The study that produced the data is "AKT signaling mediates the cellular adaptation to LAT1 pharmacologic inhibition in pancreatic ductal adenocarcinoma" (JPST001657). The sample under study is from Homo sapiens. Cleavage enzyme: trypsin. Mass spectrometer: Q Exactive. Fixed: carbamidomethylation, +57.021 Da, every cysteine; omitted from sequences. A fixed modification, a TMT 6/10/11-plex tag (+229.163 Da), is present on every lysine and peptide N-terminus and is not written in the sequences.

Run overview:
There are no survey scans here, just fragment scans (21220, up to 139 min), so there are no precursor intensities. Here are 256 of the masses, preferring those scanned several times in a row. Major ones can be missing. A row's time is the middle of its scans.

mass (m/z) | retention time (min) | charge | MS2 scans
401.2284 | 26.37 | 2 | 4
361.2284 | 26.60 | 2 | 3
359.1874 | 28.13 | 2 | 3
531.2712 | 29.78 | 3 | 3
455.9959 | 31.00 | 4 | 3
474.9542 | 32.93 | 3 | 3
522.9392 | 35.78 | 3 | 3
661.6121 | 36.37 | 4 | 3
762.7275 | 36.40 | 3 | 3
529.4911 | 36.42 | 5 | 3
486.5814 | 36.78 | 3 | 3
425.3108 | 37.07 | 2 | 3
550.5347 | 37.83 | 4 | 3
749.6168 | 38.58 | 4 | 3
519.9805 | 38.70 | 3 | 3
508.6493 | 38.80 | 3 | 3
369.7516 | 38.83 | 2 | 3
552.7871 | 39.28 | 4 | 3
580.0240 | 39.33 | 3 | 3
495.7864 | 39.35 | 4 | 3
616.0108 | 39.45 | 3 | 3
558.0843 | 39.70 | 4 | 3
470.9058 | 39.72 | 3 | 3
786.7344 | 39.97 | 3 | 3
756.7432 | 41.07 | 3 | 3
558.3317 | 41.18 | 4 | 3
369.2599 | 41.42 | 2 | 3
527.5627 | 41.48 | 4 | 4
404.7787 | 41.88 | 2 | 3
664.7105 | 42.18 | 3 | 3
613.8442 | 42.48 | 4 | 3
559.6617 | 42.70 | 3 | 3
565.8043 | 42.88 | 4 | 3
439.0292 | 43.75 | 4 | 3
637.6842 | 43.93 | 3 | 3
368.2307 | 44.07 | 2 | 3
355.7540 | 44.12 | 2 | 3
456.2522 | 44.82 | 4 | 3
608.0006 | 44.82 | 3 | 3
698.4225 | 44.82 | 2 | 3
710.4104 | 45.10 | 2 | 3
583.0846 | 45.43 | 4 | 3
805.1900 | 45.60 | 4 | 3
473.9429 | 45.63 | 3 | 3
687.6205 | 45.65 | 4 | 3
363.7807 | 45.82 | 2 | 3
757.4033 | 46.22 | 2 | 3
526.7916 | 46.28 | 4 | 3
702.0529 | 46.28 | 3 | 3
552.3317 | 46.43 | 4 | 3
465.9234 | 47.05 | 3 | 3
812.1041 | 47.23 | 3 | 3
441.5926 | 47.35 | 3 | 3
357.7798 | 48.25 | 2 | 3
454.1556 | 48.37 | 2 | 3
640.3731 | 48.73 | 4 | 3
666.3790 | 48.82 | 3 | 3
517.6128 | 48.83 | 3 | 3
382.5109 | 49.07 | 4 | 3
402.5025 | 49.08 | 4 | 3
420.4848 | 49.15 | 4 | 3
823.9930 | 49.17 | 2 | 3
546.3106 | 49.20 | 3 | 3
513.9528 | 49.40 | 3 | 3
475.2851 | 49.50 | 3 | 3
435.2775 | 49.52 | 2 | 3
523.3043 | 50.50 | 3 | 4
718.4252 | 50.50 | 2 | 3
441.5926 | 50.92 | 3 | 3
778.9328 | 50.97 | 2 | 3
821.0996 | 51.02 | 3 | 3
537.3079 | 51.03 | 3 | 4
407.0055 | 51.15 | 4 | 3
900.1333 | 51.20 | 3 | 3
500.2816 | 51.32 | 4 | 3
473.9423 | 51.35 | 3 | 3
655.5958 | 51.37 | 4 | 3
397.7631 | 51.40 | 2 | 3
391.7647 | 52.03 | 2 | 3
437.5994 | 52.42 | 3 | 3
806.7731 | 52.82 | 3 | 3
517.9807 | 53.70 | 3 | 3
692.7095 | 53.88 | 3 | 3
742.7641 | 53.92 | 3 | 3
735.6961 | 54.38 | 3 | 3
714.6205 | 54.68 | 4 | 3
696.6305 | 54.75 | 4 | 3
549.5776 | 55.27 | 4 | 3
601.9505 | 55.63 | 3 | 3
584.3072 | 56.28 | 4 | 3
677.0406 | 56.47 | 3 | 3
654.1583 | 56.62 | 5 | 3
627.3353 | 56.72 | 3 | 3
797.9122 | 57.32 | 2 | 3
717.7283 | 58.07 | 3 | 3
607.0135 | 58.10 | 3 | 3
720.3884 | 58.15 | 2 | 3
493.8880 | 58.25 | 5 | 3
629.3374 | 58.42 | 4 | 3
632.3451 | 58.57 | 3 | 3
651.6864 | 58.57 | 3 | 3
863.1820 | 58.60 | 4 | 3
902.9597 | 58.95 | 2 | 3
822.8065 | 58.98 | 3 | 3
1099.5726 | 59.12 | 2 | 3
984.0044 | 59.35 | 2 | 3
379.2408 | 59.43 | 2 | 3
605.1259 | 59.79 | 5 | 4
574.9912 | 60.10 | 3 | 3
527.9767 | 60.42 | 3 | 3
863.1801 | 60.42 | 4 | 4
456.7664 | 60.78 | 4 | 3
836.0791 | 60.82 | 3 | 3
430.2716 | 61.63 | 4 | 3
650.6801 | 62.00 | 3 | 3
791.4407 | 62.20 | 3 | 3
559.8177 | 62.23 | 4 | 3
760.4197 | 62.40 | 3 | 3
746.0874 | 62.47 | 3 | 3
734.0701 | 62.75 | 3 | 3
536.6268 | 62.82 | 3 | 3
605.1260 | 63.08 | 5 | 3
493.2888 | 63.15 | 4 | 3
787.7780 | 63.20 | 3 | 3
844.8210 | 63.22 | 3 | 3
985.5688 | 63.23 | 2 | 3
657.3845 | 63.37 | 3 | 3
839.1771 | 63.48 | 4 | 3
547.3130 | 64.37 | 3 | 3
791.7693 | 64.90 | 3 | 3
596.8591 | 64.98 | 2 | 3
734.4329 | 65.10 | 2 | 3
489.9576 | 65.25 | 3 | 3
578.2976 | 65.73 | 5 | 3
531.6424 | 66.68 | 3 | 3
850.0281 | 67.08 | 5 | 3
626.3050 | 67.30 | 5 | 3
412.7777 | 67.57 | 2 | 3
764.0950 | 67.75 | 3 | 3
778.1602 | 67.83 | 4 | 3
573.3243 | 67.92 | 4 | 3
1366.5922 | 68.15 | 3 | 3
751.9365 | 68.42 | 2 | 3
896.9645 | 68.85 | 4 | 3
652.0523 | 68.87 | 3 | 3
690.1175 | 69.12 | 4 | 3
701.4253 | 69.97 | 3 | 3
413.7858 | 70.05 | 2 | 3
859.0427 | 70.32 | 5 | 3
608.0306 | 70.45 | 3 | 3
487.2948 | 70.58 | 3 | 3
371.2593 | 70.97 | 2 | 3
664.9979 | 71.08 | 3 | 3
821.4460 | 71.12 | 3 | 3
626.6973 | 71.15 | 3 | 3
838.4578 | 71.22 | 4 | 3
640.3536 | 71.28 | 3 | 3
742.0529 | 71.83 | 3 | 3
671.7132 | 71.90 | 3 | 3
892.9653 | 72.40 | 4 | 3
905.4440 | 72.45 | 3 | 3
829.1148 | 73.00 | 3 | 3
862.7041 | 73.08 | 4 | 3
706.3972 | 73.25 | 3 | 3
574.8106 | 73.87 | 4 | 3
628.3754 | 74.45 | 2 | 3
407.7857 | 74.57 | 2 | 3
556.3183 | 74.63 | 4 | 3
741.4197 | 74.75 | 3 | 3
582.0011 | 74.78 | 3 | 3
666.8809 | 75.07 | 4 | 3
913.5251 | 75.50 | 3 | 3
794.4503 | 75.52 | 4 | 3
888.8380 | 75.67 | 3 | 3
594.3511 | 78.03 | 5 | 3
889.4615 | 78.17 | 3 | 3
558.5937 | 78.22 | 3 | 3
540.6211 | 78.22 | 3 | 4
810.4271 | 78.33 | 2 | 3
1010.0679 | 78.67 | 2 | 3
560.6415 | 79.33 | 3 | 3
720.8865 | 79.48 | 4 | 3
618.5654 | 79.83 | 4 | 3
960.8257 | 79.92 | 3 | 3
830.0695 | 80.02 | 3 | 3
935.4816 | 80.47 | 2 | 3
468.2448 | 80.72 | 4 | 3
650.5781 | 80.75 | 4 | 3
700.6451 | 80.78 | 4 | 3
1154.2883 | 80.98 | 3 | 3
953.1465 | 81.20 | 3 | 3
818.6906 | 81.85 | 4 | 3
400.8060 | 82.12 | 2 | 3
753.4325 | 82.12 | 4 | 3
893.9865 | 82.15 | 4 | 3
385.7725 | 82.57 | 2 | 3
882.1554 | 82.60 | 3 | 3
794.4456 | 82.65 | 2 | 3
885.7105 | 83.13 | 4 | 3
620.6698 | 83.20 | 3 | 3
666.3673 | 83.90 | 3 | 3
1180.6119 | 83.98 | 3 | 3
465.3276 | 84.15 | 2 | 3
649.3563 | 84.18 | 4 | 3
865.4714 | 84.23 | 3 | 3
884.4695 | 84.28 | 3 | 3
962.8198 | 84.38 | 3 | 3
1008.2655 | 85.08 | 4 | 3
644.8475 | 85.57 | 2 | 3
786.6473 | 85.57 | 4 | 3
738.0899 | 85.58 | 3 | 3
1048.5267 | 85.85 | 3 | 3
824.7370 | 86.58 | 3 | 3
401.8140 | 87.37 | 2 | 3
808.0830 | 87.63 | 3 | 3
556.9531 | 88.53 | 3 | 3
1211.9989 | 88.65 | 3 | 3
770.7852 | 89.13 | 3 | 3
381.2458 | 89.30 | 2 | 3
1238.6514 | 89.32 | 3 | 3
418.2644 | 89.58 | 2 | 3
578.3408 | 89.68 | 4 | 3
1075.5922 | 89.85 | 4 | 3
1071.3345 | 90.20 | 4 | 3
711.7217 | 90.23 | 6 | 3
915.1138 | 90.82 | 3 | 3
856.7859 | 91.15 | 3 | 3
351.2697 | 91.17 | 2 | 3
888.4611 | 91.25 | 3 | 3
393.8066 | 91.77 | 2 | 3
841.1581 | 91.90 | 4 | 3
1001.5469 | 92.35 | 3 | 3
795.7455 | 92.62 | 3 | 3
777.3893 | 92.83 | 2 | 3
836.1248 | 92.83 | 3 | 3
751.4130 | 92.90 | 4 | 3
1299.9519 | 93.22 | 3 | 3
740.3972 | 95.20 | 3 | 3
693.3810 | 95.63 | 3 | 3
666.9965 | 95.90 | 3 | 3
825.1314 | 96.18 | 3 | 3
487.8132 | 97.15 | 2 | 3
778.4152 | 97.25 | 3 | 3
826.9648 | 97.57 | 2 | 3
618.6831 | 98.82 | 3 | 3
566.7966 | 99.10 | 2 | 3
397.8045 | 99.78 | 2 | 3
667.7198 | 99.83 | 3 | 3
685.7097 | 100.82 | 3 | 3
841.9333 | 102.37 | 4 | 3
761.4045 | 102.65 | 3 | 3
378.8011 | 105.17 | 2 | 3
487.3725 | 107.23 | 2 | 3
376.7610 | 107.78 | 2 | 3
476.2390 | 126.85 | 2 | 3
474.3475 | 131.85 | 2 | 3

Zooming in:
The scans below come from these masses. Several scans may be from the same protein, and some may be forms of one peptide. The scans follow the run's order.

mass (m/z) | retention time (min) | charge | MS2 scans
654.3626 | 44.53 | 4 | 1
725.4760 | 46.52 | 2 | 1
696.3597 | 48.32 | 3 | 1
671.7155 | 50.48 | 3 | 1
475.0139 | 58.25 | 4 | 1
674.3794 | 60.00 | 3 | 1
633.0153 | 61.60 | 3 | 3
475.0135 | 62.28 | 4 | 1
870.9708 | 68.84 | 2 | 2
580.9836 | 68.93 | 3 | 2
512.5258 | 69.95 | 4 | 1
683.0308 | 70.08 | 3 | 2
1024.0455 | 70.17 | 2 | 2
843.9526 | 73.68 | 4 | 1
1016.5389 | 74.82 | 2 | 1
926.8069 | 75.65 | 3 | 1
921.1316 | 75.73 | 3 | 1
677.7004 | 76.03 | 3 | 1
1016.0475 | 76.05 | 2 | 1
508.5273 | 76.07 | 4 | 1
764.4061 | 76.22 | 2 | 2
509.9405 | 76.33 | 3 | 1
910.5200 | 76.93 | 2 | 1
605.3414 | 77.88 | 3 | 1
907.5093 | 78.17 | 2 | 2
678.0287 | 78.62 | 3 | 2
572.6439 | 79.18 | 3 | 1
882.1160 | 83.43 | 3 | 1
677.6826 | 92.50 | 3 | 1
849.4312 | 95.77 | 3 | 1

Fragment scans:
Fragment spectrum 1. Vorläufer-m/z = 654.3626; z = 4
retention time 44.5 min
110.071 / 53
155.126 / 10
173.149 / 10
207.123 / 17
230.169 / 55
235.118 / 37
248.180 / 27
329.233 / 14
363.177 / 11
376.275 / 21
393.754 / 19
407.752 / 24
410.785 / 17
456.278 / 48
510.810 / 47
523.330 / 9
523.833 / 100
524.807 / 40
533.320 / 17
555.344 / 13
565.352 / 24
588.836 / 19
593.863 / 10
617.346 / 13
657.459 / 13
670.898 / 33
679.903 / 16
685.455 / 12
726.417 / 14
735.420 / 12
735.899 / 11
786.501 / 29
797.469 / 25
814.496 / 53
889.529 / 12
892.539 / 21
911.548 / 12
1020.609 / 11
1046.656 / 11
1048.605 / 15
Interpreted peaks:
ion	m/z
y1	376.275
y3++	410.785
y5	1046.656
y5++	523.833
b4	685.455
b5	814.496
b5++	407.752
b6	911.548
b6++	456.278
b7	1048.605
b7++	524.807
b8++	588.836
b9++	617.346
y6-H3PO4++	565.352
y7-H3PO4++	593.863
y9-H3PO4++	670.898
b3-NH3	555.344
b5-NH3	797.469
b12-H3PO4++	735.899
a4	657.459
a5	786.501
a7	1020.609
internal PH-CO	207.123
internal PH	235.118
internal PHQ	363.177
Imm-H	110.071
cleaved tag	230.169
Potential peptides:
  RVSLEPHQGPGT(ph)PESKK | firm, 99%

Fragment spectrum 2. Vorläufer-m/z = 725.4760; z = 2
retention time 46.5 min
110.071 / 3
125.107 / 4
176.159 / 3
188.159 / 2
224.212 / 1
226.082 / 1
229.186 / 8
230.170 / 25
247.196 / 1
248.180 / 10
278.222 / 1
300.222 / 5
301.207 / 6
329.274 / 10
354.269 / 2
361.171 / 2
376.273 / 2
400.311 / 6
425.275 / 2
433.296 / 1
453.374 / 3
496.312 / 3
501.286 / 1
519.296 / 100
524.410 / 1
Interpreted peaks: none
Potential peptides: unassigned

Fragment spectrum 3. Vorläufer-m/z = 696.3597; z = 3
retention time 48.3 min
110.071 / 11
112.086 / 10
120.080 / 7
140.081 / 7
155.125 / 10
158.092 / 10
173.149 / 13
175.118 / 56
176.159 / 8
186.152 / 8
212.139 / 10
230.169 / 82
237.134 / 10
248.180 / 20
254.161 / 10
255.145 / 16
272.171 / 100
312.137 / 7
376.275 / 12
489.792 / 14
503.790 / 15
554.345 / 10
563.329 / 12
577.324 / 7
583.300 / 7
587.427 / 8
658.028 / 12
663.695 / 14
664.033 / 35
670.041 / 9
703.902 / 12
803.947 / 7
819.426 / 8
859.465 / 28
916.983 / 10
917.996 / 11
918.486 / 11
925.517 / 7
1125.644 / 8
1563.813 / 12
Interpreted peaks:
ion	m/z
y1	175.118
y2	272.171
b1	587.427
b5++	503.790
b6++	577.324
b8++	703.902
y1-NH3	158.092
y2-H2O	254.161
y2-NH3	255.145
y5-H3PO4	583.300
b11-H3PO4++	859.465
precursor-H3PO4+++	663.695
Imm-R-NH3	112.086
Imm-F	120.080
cleaved tag	230.169
Potential peptides:
  KATSCFPRPMT(ph)PR | firm, 99%

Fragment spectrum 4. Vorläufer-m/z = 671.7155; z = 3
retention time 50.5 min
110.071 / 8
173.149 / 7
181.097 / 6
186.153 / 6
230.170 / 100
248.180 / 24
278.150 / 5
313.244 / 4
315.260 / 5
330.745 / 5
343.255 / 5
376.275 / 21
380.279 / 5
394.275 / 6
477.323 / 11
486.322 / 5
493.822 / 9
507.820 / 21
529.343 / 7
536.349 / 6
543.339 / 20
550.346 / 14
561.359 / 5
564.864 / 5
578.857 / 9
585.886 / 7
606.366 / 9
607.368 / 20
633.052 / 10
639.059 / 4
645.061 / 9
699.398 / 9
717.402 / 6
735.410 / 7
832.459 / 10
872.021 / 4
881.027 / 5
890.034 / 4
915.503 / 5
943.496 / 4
Interpreted peaks:
ion	m/z
y1	376.275
y3	561.359
b1	343.255
b3++	394.275
b5++	486.322
b6++	550.346
y5-H3PO4	717.402
a1	315.260
precursor-H3PO4+++	639.059
cleaved tag	230.170
Potential peptides:
  LSKPSQVSS(ph)GQK | fair, 65%
  LSKPSQVS(ph)SGQK | speculative, 30%
The peaks do not settle the modification site.

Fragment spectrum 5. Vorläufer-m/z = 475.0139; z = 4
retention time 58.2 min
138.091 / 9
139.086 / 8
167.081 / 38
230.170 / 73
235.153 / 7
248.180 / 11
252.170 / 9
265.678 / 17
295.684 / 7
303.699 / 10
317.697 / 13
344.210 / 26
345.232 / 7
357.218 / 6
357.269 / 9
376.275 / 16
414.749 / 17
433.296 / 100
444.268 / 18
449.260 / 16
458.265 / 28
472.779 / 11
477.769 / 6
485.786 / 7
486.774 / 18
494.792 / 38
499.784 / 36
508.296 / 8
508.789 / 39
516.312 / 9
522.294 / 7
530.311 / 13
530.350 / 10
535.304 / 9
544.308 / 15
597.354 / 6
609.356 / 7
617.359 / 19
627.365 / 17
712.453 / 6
Interpreted peaks:
ion	m/z
y1	376.275
y2	433.296
y3	530.350
y3++	265.678
b3++	317.697
b5++	414.749
b6++	458.265
b7++	508.789
b8++	544.308
y5-H3PO4	712.453
b2-NH3	516.312
b3-NH3	617.359
b4-H2O++	357.218
b6-H2O++	449.260
b7-H2O++	499.784
b8-H2O++	535.304
cleaved tag	230.170
Potential peptides:
  RFTPPSTALS(ph)PGK | good, 95%

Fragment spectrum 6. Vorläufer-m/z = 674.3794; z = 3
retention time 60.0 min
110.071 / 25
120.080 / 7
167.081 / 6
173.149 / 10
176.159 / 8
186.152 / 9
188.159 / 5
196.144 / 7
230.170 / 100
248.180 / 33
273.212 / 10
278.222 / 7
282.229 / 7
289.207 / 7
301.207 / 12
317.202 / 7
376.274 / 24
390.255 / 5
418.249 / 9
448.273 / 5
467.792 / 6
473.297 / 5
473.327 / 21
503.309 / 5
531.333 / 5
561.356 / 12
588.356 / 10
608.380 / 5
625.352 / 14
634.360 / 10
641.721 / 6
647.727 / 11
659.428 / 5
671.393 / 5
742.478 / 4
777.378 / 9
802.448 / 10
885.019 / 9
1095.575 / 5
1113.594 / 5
Interpreted peaks:
ion	m/z
y1	376.274
b1	317.202
b2	418.249
b3	531.333
b4	588.356
b6	802.448
y6-H3PO4++	561.356
a1	289.207
a2	390.255
precursor-H3PO4+++	641.721
cleaved tag	230.170
Potential peptides:
  STIGVDGS(ph)VYKK | good, 90%
  STIGVDGSVY(ph)KK | speculative, 5%
The peaks do not settle the modification site.

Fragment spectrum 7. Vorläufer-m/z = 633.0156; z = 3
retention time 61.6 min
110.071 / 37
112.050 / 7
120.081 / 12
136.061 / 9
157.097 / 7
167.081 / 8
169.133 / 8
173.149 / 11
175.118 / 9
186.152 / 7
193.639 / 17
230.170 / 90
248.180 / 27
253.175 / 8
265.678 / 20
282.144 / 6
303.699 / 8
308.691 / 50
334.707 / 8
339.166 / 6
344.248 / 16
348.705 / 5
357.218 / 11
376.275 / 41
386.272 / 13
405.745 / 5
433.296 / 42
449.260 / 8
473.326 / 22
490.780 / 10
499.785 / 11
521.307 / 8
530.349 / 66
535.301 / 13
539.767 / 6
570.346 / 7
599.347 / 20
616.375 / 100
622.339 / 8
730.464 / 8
Same neutral mass as scan 5, at another charge, but 3 min later. A modification may sit on another residue here, which would move the fragments between the two sites. Recurring here: scan 5's y1, y2, y3 and y3++.
Interpreted peaks:
ion	m/z
y1	376.275
y2	433.296
y3	530.349
y3++	265.678
y5	730.464
b1	386.272
b1++	193.639
b3-H3PO4	616.375
b3-H3PO4++	308.691
b4-H3PO4++	357.218
b5-H3PO4++	405.745
b6-H3PO4++	449.260
b7-H3PO4++	499.785
b7-H2O++	539.767
b8-H3PO4++	535.301
internal PPS	282.144
Imm-F	120.081
cleaved tag	230.170
Potential peptides:
  RFT(ph)PPSTALSPGK | firm, 99%

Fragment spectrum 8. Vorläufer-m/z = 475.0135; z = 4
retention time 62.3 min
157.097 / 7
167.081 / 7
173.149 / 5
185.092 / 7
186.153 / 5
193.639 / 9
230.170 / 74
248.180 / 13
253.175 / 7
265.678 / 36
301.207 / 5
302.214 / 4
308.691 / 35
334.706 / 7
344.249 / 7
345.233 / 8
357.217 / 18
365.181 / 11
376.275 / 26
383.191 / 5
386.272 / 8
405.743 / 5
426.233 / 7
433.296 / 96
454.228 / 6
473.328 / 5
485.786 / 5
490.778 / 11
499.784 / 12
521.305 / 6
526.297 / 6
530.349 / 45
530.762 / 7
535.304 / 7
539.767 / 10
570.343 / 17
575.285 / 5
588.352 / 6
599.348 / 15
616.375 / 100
The same neutral mass as scan 7, in a different charge state. The peaks in common include that scan's b1, b1++, y1, y2, y3 and y3++.
Interpreted peaks:
ion	m/z
y1	376.275
y2	433.296
y3	530.349
y3++	265.678
b1	386.272
b1++	193.639
b3-H3PO4	616.375
b3-H3PO4++	308.691
b4-H3PO4++	357.217
b5-H3PO4++	405.743
b7-H3PO4++	499.784
b7-H2O++	539.767
b8-H3PO4++	535.304
b8-H2O++	575.285
internal PS-CO	157.097
internal PS-H2O	167.081
internal PS	185.092
internal PPST	383.191
internal PPSTA	454.228
cleaved tag	230.170
Potential peptides:
  RFT(ph)PPSTALSPGK | firm, 99%

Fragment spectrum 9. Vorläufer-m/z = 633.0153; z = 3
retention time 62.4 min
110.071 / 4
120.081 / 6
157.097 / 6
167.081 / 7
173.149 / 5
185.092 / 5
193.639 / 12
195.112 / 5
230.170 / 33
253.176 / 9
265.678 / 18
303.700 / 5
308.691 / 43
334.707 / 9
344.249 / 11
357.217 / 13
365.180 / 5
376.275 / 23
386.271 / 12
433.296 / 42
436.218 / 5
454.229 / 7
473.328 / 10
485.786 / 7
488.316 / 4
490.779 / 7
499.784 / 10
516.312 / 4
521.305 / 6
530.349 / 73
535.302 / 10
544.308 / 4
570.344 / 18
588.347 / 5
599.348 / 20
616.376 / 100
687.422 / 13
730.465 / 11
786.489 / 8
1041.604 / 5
Same neutral mass as scan 8, at another charge and at about the same time. The peaks in common include scan 8's b1, b1++, y1, y2, y3 and y3++.
Interpreted peaks:
ion	m/z
y1	376.275
y2	433.296
y3	530.349
y3++	265.678
y5	730.465
b1	386.271
b1++	193.639
b2-NH3	516.312
b3-H3PO4	616.376
b3-H3PO4++	308.691
b4-H3PO4++	357.217
b7-H3PO4++	499.784
b8-H3PO4++	535.302
internal PS-CO	157.097
internal PS-H2O	167.081
internal PS	185.092
internal PP	195.112
internal PPSTA	454.229
Imm-F	120.081
cleaved tag	230.170
Potential peptides:
  RFT(ph)PPSTALSPGK | firm, 99%

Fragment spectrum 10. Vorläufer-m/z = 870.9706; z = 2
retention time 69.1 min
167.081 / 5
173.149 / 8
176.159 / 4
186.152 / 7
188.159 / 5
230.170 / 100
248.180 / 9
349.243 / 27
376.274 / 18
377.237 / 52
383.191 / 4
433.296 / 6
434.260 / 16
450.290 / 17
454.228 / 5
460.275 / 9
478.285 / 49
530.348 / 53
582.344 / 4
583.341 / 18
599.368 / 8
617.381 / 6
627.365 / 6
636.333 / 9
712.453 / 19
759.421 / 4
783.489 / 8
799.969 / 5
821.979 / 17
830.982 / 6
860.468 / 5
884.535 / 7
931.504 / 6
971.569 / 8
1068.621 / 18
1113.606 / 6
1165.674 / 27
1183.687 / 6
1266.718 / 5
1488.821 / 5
Relative to scan 9, the neutral mass is about 156.10 Da lighter. The peaks in common include that scan's y1, y2 and y3.
Interpreted peaks:
ion	m/z
y1	376.274
y2	433.296
y3	530.348
b1	377.237
b2	478.285
b5	759.421
b6	860.468
b7	931.504
y4-H3PO4	599.368
y5-H3PO4	712.453
y6-H3PO4	783.489
y7-H3PO4	884.535
y8-H3PO4	971.569
y9-H3PO4	1068.621
y10-H3PO4	1165.674
y10-H3PO4++	583.341
y11-H3PO4	1266.718
b2-H2O	460.275
b9-H3PO4	1113.606
a1	349.243
a2	450.290
precursor-H3PO4++	821.979
internal TPPS	383.191
internal PPSTA	454.228
cleaved tag	230.170
Potential peptides:
  FTPPSTALS(ph)PGK | firm, 99%

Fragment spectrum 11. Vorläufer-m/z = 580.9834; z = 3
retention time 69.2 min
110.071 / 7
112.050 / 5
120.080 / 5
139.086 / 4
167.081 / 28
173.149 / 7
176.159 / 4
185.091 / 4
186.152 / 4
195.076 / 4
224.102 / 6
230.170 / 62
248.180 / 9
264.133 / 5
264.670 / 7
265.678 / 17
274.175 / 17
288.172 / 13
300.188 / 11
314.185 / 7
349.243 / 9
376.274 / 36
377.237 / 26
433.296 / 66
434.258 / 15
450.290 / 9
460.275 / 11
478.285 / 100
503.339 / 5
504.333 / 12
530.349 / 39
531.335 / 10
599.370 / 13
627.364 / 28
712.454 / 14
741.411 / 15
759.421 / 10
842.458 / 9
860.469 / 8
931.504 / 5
Same neutral mass as scan 10, in a different charge state and at about the same time. Shared peaks include that scan's b1, b2, b5, b6, b7, y1, y2 and y3.
Interpreted peaks:
ion	m/z
y1	376.274
y2	433.296
y3	530.349
y3++	265.678
b1	377.237
b2	478.285
b5	759.421
b6	860.469
b7	931.504
y4-H3PO4	599.370
y4-H3PO4++	300.188
y5-H3PO4	712.454
b2-H2O	460.275
b5-H2O	741.411
b6-H2O	842.458
a1	349.243
a2	450.290
internal PS-H2O	167.081
internal PS	185.091
Imm-F	120.080
cleaved tag	230.170
Potential peptides:
  FTPPSTALS(ph)PGK | firm, 99%

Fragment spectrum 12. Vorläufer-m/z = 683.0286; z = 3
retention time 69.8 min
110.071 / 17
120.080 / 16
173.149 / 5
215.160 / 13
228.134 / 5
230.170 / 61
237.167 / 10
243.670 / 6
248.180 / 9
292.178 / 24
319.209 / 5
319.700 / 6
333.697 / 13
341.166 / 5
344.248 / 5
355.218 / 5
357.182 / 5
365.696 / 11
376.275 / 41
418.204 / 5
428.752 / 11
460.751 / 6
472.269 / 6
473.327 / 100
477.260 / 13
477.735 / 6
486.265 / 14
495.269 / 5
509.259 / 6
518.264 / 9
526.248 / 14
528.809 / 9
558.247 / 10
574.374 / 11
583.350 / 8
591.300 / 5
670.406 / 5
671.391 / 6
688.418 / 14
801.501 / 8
Interpreted peaks:
ion	m/z
y1	376.275
y2	473.327
y2++	237.167
y3	574.374
y4	688.418
y5	801.501
b3++	341.166
y4-H2O	670.406
y4-NH3	671.391
b3-H3PO4	583.350
b3-H3PO4++	292.178
b4-H3PO4++	365.696
b7-H3PO4++	518.264
b7-H2O++	558.247
internal LN	228.134
Imm-F	120.080
cleaved tag	230.170
Potential peptides:
  RQS(ph)M(ox)AFSILNTPK | firm, 99%

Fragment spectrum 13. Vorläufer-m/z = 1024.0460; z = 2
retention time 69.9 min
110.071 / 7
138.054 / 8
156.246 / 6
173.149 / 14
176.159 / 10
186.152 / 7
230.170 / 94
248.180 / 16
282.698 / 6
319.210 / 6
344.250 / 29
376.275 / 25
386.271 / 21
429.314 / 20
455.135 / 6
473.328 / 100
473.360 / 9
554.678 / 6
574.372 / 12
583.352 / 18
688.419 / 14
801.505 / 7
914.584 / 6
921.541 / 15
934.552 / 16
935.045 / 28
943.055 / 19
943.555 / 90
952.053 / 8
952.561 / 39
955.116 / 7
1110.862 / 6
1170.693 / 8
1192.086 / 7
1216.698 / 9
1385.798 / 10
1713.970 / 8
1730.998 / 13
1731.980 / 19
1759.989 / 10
The same neutral mass as scan 12, at another charge and at about the same time. Recurring here: that scan's y1, y2, y3, y4 and y5.
Interpreted peaks:
ion	m/z
y1	376.275
y2	473.328
y3	574.372
y4	688.419
y5	801.505
y6	914.584
b1	386.271
b3-H3PO4	583.352
cleaved tag	230.170
Potential peptides:
  RQS(ph)M(ox)AFSILNTPK | fair, 70%
  RQSM(ox)AFS(ph)ILNTPK | speculative, 30%
The peaks do not settle the modification site.

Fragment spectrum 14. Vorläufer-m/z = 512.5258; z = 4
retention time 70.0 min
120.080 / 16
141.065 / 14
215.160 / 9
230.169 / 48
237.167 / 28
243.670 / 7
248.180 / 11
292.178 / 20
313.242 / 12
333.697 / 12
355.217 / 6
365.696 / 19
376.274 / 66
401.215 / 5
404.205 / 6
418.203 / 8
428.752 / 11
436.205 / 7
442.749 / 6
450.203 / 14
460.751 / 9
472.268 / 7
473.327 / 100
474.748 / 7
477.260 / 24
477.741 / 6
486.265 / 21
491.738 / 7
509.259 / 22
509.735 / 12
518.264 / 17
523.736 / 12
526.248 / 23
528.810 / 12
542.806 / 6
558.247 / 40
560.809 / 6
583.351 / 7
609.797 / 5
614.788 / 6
The same neutral mass as scan 12, in a different charge state and at about the same time. The peaks in common include that scan's y1, y2 and y2++.
Interpreted peaks:
ion	m/z
y1	376.274
y2	473.327
y2++	237.167
b5++	450.203
b6++	523.736
b3-H3PO4	583.351
b3-H3PO4++	292.178
b4-H3PO4++	365.696
b5-H3PO4++	401.215
b6-H3PO4++	474.748
b7-H3PO4++	518.264
b7-H2O++	558.247
b8-H2O++	614.788
Imm-F	120.080
cleaved tag	230.169
Potential peptides:
  RQS(ph)M(ox)AFSILNTPK | firm, 99%

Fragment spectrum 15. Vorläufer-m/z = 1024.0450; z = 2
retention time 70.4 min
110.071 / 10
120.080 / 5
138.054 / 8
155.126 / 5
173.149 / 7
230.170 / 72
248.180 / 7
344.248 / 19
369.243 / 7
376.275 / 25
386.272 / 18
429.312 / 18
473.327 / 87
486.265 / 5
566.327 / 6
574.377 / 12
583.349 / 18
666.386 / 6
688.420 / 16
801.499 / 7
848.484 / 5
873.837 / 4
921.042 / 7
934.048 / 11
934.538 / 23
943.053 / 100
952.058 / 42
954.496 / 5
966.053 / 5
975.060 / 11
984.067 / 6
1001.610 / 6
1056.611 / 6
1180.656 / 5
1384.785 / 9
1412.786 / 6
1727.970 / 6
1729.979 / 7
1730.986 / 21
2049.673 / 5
Same neutral mass as scan 12, in a different charge state. Recurring here: scan 12's y1, y2, y3, y4 and y5.
Interpreted peaks:
ion	m/z
y1	376.275
y2	473.327
y3	574.377
y4	688.420
y5	801.499
y7	1001.610
b1	386.272
y8-NH3++	566.327
b3-H3PO4	583.349
precursor-H3PO4++	975.060
Imm-F	120.080
cleaved tag	230.170
Potential peptides:
  RQS(ph)M(ox)AFSILNTPK | good, 95%

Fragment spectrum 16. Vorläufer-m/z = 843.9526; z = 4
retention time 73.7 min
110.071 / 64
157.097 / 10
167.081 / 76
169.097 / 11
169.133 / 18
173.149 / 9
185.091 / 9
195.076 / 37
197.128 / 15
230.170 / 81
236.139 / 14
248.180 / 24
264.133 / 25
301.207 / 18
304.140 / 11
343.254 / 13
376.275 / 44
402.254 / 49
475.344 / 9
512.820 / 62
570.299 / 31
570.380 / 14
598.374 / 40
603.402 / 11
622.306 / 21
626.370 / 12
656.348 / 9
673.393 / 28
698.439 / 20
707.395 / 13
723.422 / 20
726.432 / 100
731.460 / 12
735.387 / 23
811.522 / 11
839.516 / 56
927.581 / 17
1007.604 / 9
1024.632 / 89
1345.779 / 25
Interpreted peaks:
ion	m/z
y1	376.275
y2	475.344
y3	603.402
y4	731.460
y6	927.581
y7	1024.632
y7++	512.820
y10	1345.779
y10++	673.393
b1	301.207
b2	402.254
b4	598.374
b5	726.432
b6	839.516
y7-NH3	1007.604
a4	570.380
a5	698.439
a6	811.522
internal SP-CO	157.097
internal SP-H2O	167.081
internal PV-CO	169.133
internal SP	185.091
internal PV	197.128
Imm-H	110.071
cleaved tag	230.170
Potential peptides:
  ATPVQLPS(ph)PPCTSSPVVPSHPPVQQVK | tentative, 60%
  ATPVQLPSPPCTSS(ph)PVVPSHPPVQQVK | speculative, 20%
  ATPVQLPSPPCTS(ph)SPVVPSHPPVQQVK | speculative, 5%
The peaks do not settle the modification site.

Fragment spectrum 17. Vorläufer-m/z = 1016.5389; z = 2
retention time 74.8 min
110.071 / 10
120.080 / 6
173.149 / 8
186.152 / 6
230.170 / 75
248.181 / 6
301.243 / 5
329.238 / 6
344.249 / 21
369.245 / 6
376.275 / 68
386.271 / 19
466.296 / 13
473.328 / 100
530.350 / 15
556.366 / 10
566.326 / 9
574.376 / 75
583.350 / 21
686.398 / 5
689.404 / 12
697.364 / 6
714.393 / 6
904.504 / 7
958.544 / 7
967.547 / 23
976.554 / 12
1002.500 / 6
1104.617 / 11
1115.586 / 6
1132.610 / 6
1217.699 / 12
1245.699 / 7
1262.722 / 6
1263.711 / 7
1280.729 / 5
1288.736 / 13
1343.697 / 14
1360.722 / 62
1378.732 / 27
Relative to scan 12, the neutral mass is about 15.00 Da lighter. Shared peaks include scan 12's y1, y2 and y3.
Interpreted peaks:
ion	m/z
y1	376.275
y2	473.328
y3	574.376
y4	689.404
b1	386.271
y3-H2O	556.366
b3-H2O	583.350
b4-H2O	714.393
b8-H3PO4	1132.610
b9-H3PO4	1245.699
b10-H3PO4	1360.722
precursor-H3PO4++	967.547
Imm-F	120.080
cleaved tag	230.170
Potential peptides:
  RQSMAFS(ph)ILN(deam)TPK | good, 90%

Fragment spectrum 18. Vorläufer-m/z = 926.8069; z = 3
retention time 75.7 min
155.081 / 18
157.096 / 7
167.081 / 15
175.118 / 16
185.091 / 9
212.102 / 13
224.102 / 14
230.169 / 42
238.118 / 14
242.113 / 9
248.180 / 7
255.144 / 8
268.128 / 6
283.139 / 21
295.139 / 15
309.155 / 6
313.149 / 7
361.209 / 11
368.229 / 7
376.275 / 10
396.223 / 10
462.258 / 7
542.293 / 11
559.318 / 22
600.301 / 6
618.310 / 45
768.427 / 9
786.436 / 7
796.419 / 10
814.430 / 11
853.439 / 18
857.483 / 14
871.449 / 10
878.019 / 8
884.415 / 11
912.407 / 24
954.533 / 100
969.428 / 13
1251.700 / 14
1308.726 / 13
Interpreted peaks:
ion	m/z
y1	175.118
y5	559.318
y9	857.483
y10	954.533
y13	1251.700
y14	1308.726
b1	361.209
b6	912.407
b7	969.428
y5-NH3	542.293
b4-H3PO4	618.310
b6-H3PO4	814.430
b7-H3PO4	871.449
a6	884.415
internal GP	155.081
internal VG	157.096
internal SP-H2O	167.081
internal SP	185.091
internal PGG	212.102
internal GPS-H2O	224.102
internal GPS	242.113
internal PGGA	283.139
internal SAGP	313.149
internal PGGAL	396.223
cleaved tag	230.169
Potential peptides:
  MT(ph)SSPVGP(ox)GTASAGPSLPGGALPTSVR selected as M+1 | good, 90%

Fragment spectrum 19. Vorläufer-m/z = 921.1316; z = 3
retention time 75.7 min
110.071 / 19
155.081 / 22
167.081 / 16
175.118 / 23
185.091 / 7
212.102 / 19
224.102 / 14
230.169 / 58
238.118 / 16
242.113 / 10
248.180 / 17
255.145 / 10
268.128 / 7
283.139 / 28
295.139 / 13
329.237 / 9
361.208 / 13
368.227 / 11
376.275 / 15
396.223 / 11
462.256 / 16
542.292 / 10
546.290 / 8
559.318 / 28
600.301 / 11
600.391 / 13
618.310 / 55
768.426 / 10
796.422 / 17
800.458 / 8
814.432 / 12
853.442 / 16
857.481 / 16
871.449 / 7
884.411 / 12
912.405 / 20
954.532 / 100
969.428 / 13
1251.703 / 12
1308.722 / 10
Interpreted peaks:
ion	m/z
y1	175.118
y5	559.318
y8	800.458
y9	857.481
y10	954.532
y13	1251.703
y14	1308.722
b1	361.208
b2	462.256
b6	912.405
b7	969.428
y5-NH3	542.292
b4-H3PO4	618.310
b6-H3PO4	814.432
b7-H3PO4	871.449
a6	884.411
internal GP	155.081
internal PS-H2O	167.081
internal PS	185.091
internal GPG	212.102
internal GPS-H2O	224.102
internal GPS	242.113
internal PGGA	283.139
internal PGGAL	396.223
cleaved tag	230.169
Potential peptides:
  MTSS(ph)PVGPGTASAGPSLPGGALPTSVR | fair, 70%
  MTS(ph)SPVGPGTASAGPSLPGGALPTSVR | speculative, 20%
The peaks do not settle the modification site.

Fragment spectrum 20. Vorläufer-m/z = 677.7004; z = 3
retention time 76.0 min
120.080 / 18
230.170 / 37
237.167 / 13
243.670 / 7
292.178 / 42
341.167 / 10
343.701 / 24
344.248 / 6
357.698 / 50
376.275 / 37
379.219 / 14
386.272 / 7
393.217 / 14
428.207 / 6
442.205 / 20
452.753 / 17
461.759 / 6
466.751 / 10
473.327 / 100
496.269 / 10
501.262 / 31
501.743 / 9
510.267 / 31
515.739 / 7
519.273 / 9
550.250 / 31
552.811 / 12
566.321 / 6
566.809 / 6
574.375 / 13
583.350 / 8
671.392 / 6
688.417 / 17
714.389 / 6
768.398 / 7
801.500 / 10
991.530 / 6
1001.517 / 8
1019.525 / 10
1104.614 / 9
Compared with scan 17, this peptide measures about 0.98 Da lighter. Recurring here: that scan's b1, y1, y2 and y3. Shifted by that mass: scan 17's y4 to 688.417.
Interpreted peaks:
ion	m/z
y1	376.275
y2	473.327
y2++	237.167
y3	574.375
y4	688.417
y5	801.500
b1	386.272
b3++	341.167
b5++	442.205
b6++	515.739
y4-NH3	671.392
b3-H3PO4	583.350
b3-H3PO4++	292.178
b4-H3PO4	714.389
b4-H3PO4++	357.698
b5-H3PO4++	393.217
b6-H3PO4++	466.751
b7-H3PO4	1019.525
b7-H3PO4++	510.267
b7-H2O++	550.250
b8-H3PO4++	566.809
Imm-F	120.080
cleaved tag	230.170
Potential peptides:
  RQS(ph)MAFSILNTPK | firm, 99%

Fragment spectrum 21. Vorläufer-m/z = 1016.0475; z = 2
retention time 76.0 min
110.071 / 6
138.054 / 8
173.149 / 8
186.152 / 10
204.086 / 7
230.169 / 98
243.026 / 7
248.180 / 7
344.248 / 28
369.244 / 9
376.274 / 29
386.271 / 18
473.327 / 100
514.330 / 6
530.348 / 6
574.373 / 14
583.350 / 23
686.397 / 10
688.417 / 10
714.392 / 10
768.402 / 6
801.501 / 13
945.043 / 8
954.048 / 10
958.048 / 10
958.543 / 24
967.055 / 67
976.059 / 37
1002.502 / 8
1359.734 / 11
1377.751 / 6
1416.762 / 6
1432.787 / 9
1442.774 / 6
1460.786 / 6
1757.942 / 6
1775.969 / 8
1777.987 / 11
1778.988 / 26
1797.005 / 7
Same neutral mass as scan 20, in a different charge state and at about the same time. The peaks in common include that scan's b1, y1, y2, y3, y4 and y5.
Interpreted peaks:
ion	m/z
y1	376.274
y2	473.327
y3	574.373
y4	688.417
y5	801.501
b1	386.271
b2	514.330
b3-H3PO4	583.350
b4-H3PO4	714.392
b10-H3PO4	1359.734
b11-H3PO4	1460.786
precursor-H3PO4++	967.055
cleaved tag	230.169
Potential peptides:
  RQS(ph)MAFSILNTPK | good, 85%
  RQSMAFS(ph)ILNTPK | speculative, 15%
The peaks do not settle the modification site.

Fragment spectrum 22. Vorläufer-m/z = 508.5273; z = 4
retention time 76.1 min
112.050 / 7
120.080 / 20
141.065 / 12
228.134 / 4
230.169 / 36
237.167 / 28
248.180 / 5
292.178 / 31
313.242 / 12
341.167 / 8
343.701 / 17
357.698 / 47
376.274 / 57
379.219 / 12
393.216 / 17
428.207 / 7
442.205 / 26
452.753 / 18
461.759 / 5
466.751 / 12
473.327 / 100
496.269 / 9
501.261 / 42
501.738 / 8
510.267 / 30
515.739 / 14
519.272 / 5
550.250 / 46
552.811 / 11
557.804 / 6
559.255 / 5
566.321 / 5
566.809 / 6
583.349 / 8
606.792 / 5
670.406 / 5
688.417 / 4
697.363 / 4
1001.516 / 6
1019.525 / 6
The same neutral mass as scan 21, at another charge and at about the same time. The peaks in common include that scan's y1, y2 and y4.
Interpreted peaks:
ion	m/z
y1	376.274
y2	473.327
y2++	237.167
y4	688.417
b3++	341.167
b5++	442.205
b6++	515.739
b7++	559.255
y4-H2O	670.406
b3-H3PO4	583.349
b3-H3PO4++	292.178
b4-H3PO4++	357.698
b5-H3PO4++	393.216
b6-H3PO4++	466.751
b7-H3PO4	1019.525
b7-H3PO4++	510.267
b7-H2O++	550.250
b8-H3PO4++	566.809
b8-H2O++	606.792
internal LN	228.134
Imm-F	120.080
cleaved tag	230.169
Potential peptides:
  RQS(ph)MAFSILNTPK | firm, 99%

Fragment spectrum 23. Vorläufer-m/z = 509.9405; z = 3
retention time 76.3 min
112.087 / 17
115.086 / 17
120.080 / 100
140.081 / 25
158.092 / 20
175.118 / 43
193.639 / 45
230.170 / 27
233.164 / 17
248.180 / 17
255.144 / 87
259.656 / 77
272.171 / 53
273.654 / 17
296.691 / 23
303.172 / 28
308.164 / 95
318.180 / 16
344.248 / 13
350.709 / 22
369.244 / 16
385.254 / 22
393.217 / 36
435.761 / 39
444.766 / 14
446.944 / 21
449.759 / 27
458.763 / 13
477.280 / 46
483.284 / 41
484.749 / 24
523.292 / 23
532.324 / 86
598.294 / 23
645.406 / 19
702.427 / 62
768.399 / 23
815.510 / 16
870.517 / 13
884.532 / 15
Interpreted peaks:
ion	m/z
y1	175.118
y2	272.171
y3	385.254
y4	532.324
y5	645.406
y6	702.427
y7	815.510
b1++	193.639
b2++	273.654
y1-NH3	158.092
y2-NH3	255.144
y8-H3PO4	884.532
b3-H3PO4++	308.164
b5-H3PO4++	393.217
b6-H3PO4++	449.759
b7-H3PO4++	523.292
precursor-H3PO4+++	477.280
internal GIF	318.180
Imm-R-NH3	112.087
Imm-F	120.080
cleaved tag	230.170
Potential peptides:
  RCS(ph)LGIFLPR | firm, 99%

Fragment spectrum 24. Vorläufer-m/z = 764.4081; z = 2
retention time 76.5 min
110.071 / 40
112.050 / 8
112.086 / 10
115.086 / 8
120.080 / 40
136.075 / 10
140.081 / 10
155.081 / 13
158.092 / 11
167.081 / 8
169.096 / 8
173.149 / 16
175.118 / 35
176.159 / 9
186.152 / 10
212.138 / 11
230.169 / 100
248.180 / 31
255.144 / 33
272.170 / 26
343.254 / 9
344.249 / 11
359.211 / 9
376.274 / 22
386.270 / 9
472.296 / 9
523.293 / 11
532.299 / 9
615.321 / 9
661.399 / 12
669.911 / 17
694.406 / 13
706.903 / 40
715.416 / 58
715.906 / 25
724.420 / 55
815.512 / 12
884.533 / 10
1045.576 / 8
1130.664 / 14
Same neutral mass as scan 23, in a different charge state and at about the same time. Recurring here: that scan's y1, y2 and y7.
Interpreted peaks:
ion	m/z
y1	175.118
y2	272.170
y7	815.512
b1	386.270
y1-NH3	158.092
y2-NH3	255.144
y8-H3PO4	884.533
b3-H3PO4	615.321
b7-H3PO4	1045.576
b7-H3PO4++	523.293
precursor-H3PO4++	715.416
Imm-R-NH3	112.086
Imm-F	120.080
cleaved tag	230.169
Potential peptides:
  RCS(ph)LGIFLPR | firm, 99%

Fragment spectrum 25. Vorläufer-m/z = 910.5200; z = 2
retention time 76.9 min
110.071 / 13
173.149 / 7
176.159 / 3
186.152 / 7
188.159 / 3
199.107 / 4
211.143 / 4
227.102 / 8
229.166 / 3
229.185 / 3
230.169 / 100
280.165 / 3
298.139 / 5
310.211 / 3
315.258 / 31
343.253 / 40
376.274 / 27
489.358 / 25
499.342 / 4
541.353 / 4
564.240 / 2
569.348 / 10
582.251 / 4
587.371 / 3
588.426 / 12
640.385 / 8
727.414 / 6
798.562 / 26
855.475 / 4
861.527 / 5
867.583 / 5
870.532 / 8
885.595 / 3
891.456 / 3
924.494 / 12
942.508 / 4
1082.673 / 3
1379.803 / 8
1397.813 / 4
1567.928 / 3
Interpreted peaks:
ion	m/z
y1	376.274
y2	489.358
y3	588.426
y5	798.562
b1	343.253
b3	569.348
b4	640.385
b5	727.414
b6	855.475
y6-H3PO4	867.583
y8-H3PO4	1082.673
y11-H3PO4	1379.803
b7-H3PO4	924.494
a1	315.258
a3	541.353
precursor-H3PO4++	861.527
internal PE-CO	199.107
internal PL	211.143
internal PE	227.102
internal PEA	298.139
internal PLV	310.211
cleaved tag	230.169
Potential peptides:
  LPEASQS(ph)PLVLK | firm, 99%

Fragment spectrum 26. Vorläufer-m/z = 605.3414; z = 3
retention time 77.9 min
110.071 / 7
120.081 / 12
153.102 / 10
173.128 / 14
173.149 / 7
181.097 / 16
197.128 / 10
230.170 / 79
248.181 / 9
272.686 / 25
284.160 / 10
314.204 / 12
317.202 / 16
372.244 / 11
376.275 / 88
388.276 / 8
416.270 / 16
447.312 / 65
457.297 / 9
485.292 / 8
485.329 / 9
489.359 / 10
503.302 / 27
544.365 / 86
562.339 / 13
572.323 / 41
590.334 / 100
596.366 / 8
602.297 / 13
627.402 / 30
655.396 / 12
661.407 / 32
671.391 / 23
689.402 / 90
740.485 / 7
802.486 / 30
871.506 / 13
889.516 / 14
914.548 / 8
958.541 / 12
Interpreted peaks:
ion	m/z
y1	376.275
y2	447.312
y3	544.365
y3++	272.686
b1	317.202
b2	416.270
b3	503.302
b4	590.334
b5	689.402
b6	802.486
b7	889.516
y4-H3PO4	627.402
y4-H3PO4++	314.204
y5-H3PO4	740.485
y7-H3PO4	914.548
b3-H2O	485.292
b4-H2O	572.323
b5-H2O	671.391
b7-H2O	871.506
b8-H2O	958.541
a2	388.276
a4	562.339
a5	661.407
cleaved tag	230.170
Potential peptides:
  SVSSVLSSLT(ph)PAK | firm, 99%

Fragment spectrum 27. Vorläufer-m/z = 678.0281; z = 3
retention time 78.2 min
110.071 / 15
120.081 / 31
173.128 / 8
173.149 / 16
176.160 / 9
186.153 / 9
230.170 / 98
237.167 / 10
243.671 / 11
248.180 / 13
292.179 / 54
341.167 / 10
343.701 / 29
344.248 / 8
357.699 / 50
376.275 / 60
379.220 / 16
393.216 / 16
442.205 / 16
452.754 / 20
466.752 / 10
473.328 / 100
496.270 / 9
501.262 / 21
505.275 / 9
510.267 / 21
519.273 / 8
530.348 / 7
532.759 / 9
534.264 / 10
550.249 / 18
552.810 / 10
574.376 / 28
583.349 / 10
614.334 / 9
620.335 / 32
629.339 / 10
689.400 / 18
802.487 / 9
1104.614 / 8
Interpreted peaks: none
Potential peptides: no peptide assigned

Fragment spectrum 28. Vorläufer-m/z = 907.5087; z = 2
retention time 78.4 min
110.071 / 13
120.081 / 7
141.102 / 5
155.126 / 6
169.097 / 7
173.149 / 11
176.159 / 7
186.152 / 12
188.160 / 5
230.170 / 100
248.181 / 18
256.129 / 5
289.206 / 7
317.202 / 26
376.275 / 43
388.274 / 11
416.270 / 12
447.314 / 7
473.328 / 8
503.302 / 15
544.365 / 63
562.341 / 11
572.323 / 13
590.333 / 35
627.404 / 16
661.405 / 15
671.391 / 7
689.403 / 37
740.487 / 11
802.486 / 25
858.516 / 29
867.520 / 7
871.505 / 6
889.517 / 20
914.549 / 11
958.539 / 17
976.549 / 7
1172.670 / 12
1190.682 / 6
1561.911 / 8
The same neutral mass as scan 26, at another charge. Shared peaks include that scan's b3, b4, b5, b6, b7, y1, y2 and y3.
Interpreted peaks:
ion	m/z
y1	376.275
y2	447.314
y3	544.365
b1	317.202
b2	416.270
b3	503.302
b4	590.333
b5	689.403
b6	802.486
b7	889.517
b8	976.549
y4-H3PO4	627.404
y5-H3PO4	740.487
y7-H3PO4	914.549
b4-H2O	572.323
b5-H2O	671.391
b7-H2O	871.505
b8-H2O	958.539
b10-H3PO4	1172.670
a1	289.206
a2	388.274
a4	562.341
a5	661.405
precursor-H3PO4++	858.516
internal PA-CO	141.102
internal PA	169.097
cleaved tag	230.170
Potential peptides:
  SVSSVLSSLT(ph)PAK | firm, 99%

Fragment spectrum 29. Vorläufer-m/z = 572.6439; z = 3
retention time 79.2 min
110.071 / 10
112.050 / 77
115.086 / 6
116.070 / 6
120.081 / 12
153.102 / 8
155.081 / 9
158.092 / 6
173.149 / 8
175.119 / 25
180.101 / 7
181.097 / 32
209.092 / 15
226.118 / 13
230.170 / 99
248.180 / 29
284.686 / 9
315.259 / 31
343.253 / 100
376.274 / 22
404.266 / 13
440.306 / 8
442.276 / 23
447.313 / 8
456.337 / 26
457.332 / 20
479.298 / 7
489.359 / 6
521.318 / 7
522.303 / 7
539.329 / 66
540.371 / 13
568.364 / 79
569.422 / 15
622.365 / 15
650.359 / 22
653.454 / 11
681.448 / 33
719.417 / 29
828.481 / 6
Interpreted peaks:
ion	m/z
y1	175.119
y4	442.276
y5	539.329
b1	343.253
b2	440.306
b3	568.364
b4	681.448
b5	828.481
y1-NH3	158.092
y5-NH3	522.303
y6-H3PO4	622.365
y7-H3PO4	719.417
a1	315.259
a3	540.371
a4	653.454
internal PG	155.081
internal PQ	226.118
cleaved tag	230.170
Potential peptides:
  LPQLM(ox)APT(ph)PPGLR | firm, 99%

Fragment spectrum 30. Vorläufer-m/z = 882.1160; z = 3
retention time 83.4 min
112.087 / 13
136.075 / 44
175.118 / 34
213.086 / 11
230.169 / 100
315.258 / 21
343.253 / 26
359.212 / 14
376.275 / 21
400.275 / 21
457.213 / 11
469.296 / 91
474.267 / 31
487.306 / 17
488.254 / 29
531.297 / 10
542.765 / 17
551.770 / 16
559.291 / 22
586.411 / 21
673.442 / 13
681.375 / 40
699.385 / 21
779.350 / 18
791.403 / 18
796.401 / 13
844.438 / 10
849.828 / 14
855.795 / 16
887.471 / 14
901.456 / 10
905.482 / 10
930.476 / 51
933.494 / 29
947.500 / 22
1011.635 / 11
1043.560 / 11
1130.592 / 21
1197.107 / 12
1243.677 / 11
Interpreted peaks:
ion	m/z
y1	175.118
y4	474.267
y8	947.500
y17++	933.494
b1	343.253
b2	400.275
b5	779.350
y8-NH3	930.476
y9-NH3	1043.560
y10-NH3	1130.592
y11-NH3	1243.677
b3-H3PO4	469.296
b5-H3PO4	681.375
b6-H3PO4	844.438
b7-H3PO4	901.456
a1	315.258
internal PD	213.086
Imm-R-NH3	112.087
Imm-Y	136.075
cleaved tag	230.169
Potential peptides:
  LGS(ph)PDYGNSALLSLPGYRPTTR | good, 90%

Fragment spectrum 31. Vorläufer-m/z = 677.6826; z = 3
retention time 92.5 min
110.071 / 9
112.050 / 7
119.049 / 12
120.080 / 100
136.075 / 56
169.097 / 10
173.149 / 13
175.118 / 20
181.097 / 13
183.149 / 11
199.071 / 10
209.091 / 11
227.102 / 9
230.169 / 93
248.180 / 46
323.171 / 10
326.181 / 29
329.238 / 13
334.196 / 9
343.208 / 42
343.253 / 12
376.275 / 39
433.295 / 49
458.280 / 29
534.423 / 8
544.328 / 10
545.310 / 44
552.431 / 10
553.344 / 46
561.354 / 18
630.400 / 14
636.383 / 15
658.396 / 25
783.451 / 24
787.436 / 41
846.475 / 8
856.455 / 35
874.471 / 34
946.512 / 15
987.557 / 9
Interpreted peaks:
ion	m/z
y1	175.118
y3	343.208
y5	553.344
b1	329.238
b2	458.280
b3	545.310
b4	658.396
b5	787.436
b6	874.471
b7	987.557
y3-NH3	326.181
y6-H3PO4	636.383
y7-H3PO4	783.451
y8-H3PO4	946.512
b6-H2O	856.455
a4	630.400
a6	846.475
internal PA	169.097
Imm-F	120.080
Imm-Y	136.075
cleaved tag	230.169
Potential peptides:
  VESLESLYFT(ph)PIPAR | firm, 99%

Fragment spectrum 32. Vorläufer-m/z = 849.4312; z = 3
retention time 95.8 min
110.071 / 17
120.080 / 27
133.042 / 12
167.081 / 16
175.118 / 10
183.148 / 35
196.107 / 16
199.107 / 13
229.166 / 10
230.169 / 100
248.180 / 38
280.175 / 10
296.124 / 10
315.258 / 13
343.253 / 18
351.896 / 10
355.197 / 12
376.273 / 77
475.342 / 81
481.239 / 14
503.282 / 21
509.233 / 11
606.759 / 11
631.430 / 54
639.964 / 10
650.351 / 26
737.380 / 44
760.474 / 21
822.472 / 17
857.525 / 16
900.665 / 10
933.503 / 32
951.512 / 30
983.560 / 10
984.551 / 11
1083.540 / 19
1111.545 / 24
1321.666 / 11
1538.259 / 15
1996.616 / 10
Interpreted peaks:
ion	m/z
y1	376.273
y2	475.342
y4	631.430
y5	760.474
y6	857.525
b1	343.253
b2	503.282
b3	650.351
b4	737.380
b6	951.512
b7	1111.545
b9	1321.666
y8-H3PO4	983.560
b6-H2O	933.503
a1	315.258
a7	1083.540
internal PLGS	355.197
Imm-F	120.080
Imm-C(cam)	133.042
cleaved tag	230.169
Potential peptides:
  LCFSLTCPLGSGS(ph)PEGVVK | good, 85%
  LCFSLTCPLGS(ph)GSPEGVVK | speculative, 15%
The peaks do not settle the modification site.

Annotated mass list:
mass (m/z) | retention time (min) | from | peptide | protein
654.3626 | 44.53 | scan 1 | RVSLEPHQGPGT(ph)PESKK | NUMA1
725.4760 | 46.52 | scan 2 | unknown | -
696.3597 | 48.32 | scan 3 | KATSCFPRPMT(ph)PR | NUMA1
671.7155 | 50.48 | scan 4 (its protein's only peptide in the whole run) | LSKPSQVSS(ph)GQK (site uncertain) | BMS1 (rests on one peptide)
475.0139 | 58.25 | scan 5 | RFTPPSTALS(ph)PGK | RUNX1
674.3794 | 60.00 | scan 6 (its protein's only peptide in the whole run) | STIGVDGS(ph)VYKK (site uncertain) | HK2 (rests on one peptide)
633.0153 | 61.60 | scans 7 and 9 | RFT(ph)PPSTALSPGK | RUNX1
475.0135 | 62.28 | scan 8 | RFT(ph)PPSTALSPGK | RUNX1
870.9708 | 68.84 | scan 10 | FTPPSTALS(ph)PGK | RUNX1
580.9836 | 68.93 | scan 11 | FTPPSTALS(ph)PGK | RUNX1
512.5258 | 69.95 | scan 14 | RQS(ph)M(ox)AFSILNTPK | NUMA1
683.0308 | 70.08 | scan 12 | RQS(ph)M(ox)AFSILNTPK | NUMA1
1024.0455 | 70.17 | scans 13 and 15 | RQS(ph)M(ox)AFSILNTPK | NUMA1
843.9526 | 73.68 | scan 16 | ATPVQLPS(ph)PPCTSSPVVPSHPPVQQVK (site uncertain) | NCOA6
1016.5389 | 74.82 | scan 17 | RQSMAFS(ph)ILN(deam)TPK | NUMA1
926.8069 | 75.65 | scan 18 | MT(ph)SSPVGP(ox)GTASAGPSLPGGALPTSVR selected as M+1 | NCOA6
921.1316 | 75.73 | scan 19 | MTSS(ph)PVGPGTASAGPSLPGGALPTSVR (site uncertain) | NCOA6
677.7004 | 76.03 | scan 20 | RQS(ph)MAFSILNTPK | NUMA1
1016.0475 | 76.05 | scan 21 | RQS(ph)MAFSILNTPK (site uncertain) | NUMA1
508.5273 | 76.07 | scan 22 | RQS(ph)MAFSILNTPK | NUMA1
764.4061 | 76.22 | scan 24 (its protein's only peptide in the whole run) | RCS(ph)LGIFLPR | KNL1 (rests on one peptide)
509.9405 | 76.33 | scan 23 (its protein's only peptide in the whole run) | RCS(ph)LGIFLPR | KNL1 (rests on one peptide)
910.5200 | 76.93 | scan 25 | LPEASQS(ph)PLVLK | MTA1
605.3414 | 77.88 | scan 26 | SVSSVLSSLT(ph)PAK | MTA1
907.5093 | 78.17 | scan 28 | SVSSVLSSLT(ph)PAK | MTA1
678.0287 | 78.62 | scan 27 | unknown | -
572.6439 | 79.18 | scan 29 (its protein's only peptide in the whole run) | LPQLM(ox)APT(ph)PPGLR | DOCK6 (rests on one peptide)
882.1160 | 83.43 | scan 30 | LGS(ph)PDYGNSALLSLPGYRPTTR | NUMA1
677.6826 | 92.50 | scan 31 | VESLESLYFT(ph)PIPAR | NUMA1
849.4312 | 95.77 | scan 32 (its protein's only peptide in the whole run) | LCFSLTCPLGSGS(ph)PEGVVK (site uncertain) | CBX7 (rests on one peptide)

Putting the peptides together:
- Scans 1, 3, 12, 13, 14, 15, 17, 20, 21, 22, 30 and 31: 5 peptides of Nuclear mitotic apparatus protein 1 (NUMA1, Q14980). These scans cover residues 1767-1781, 1860-1881, 1989-2017 and 2045-2057 of its 2115 residues.
- Scans 5, 7, 8, 9, 10 and 11: 2 peptides of Runt-related transcription factor 1 (RUNX1, Q01196). These scans cover residues 12-24 of its 453 residues.
- Scans 16, 18 and 19: 2 peptides of Nuclear receptor coactivator 6 (NCOA6, Q14686). These scans cover residues 1738-1764 and 1889-1915 of its 2063 residues.
- Scans 25, 26 and 28: 2 peptides of Metastasis-associated protein MTA1 (MTA1, Q13330). These scans cover residues 516-527 and 555-567 of its 715 residues.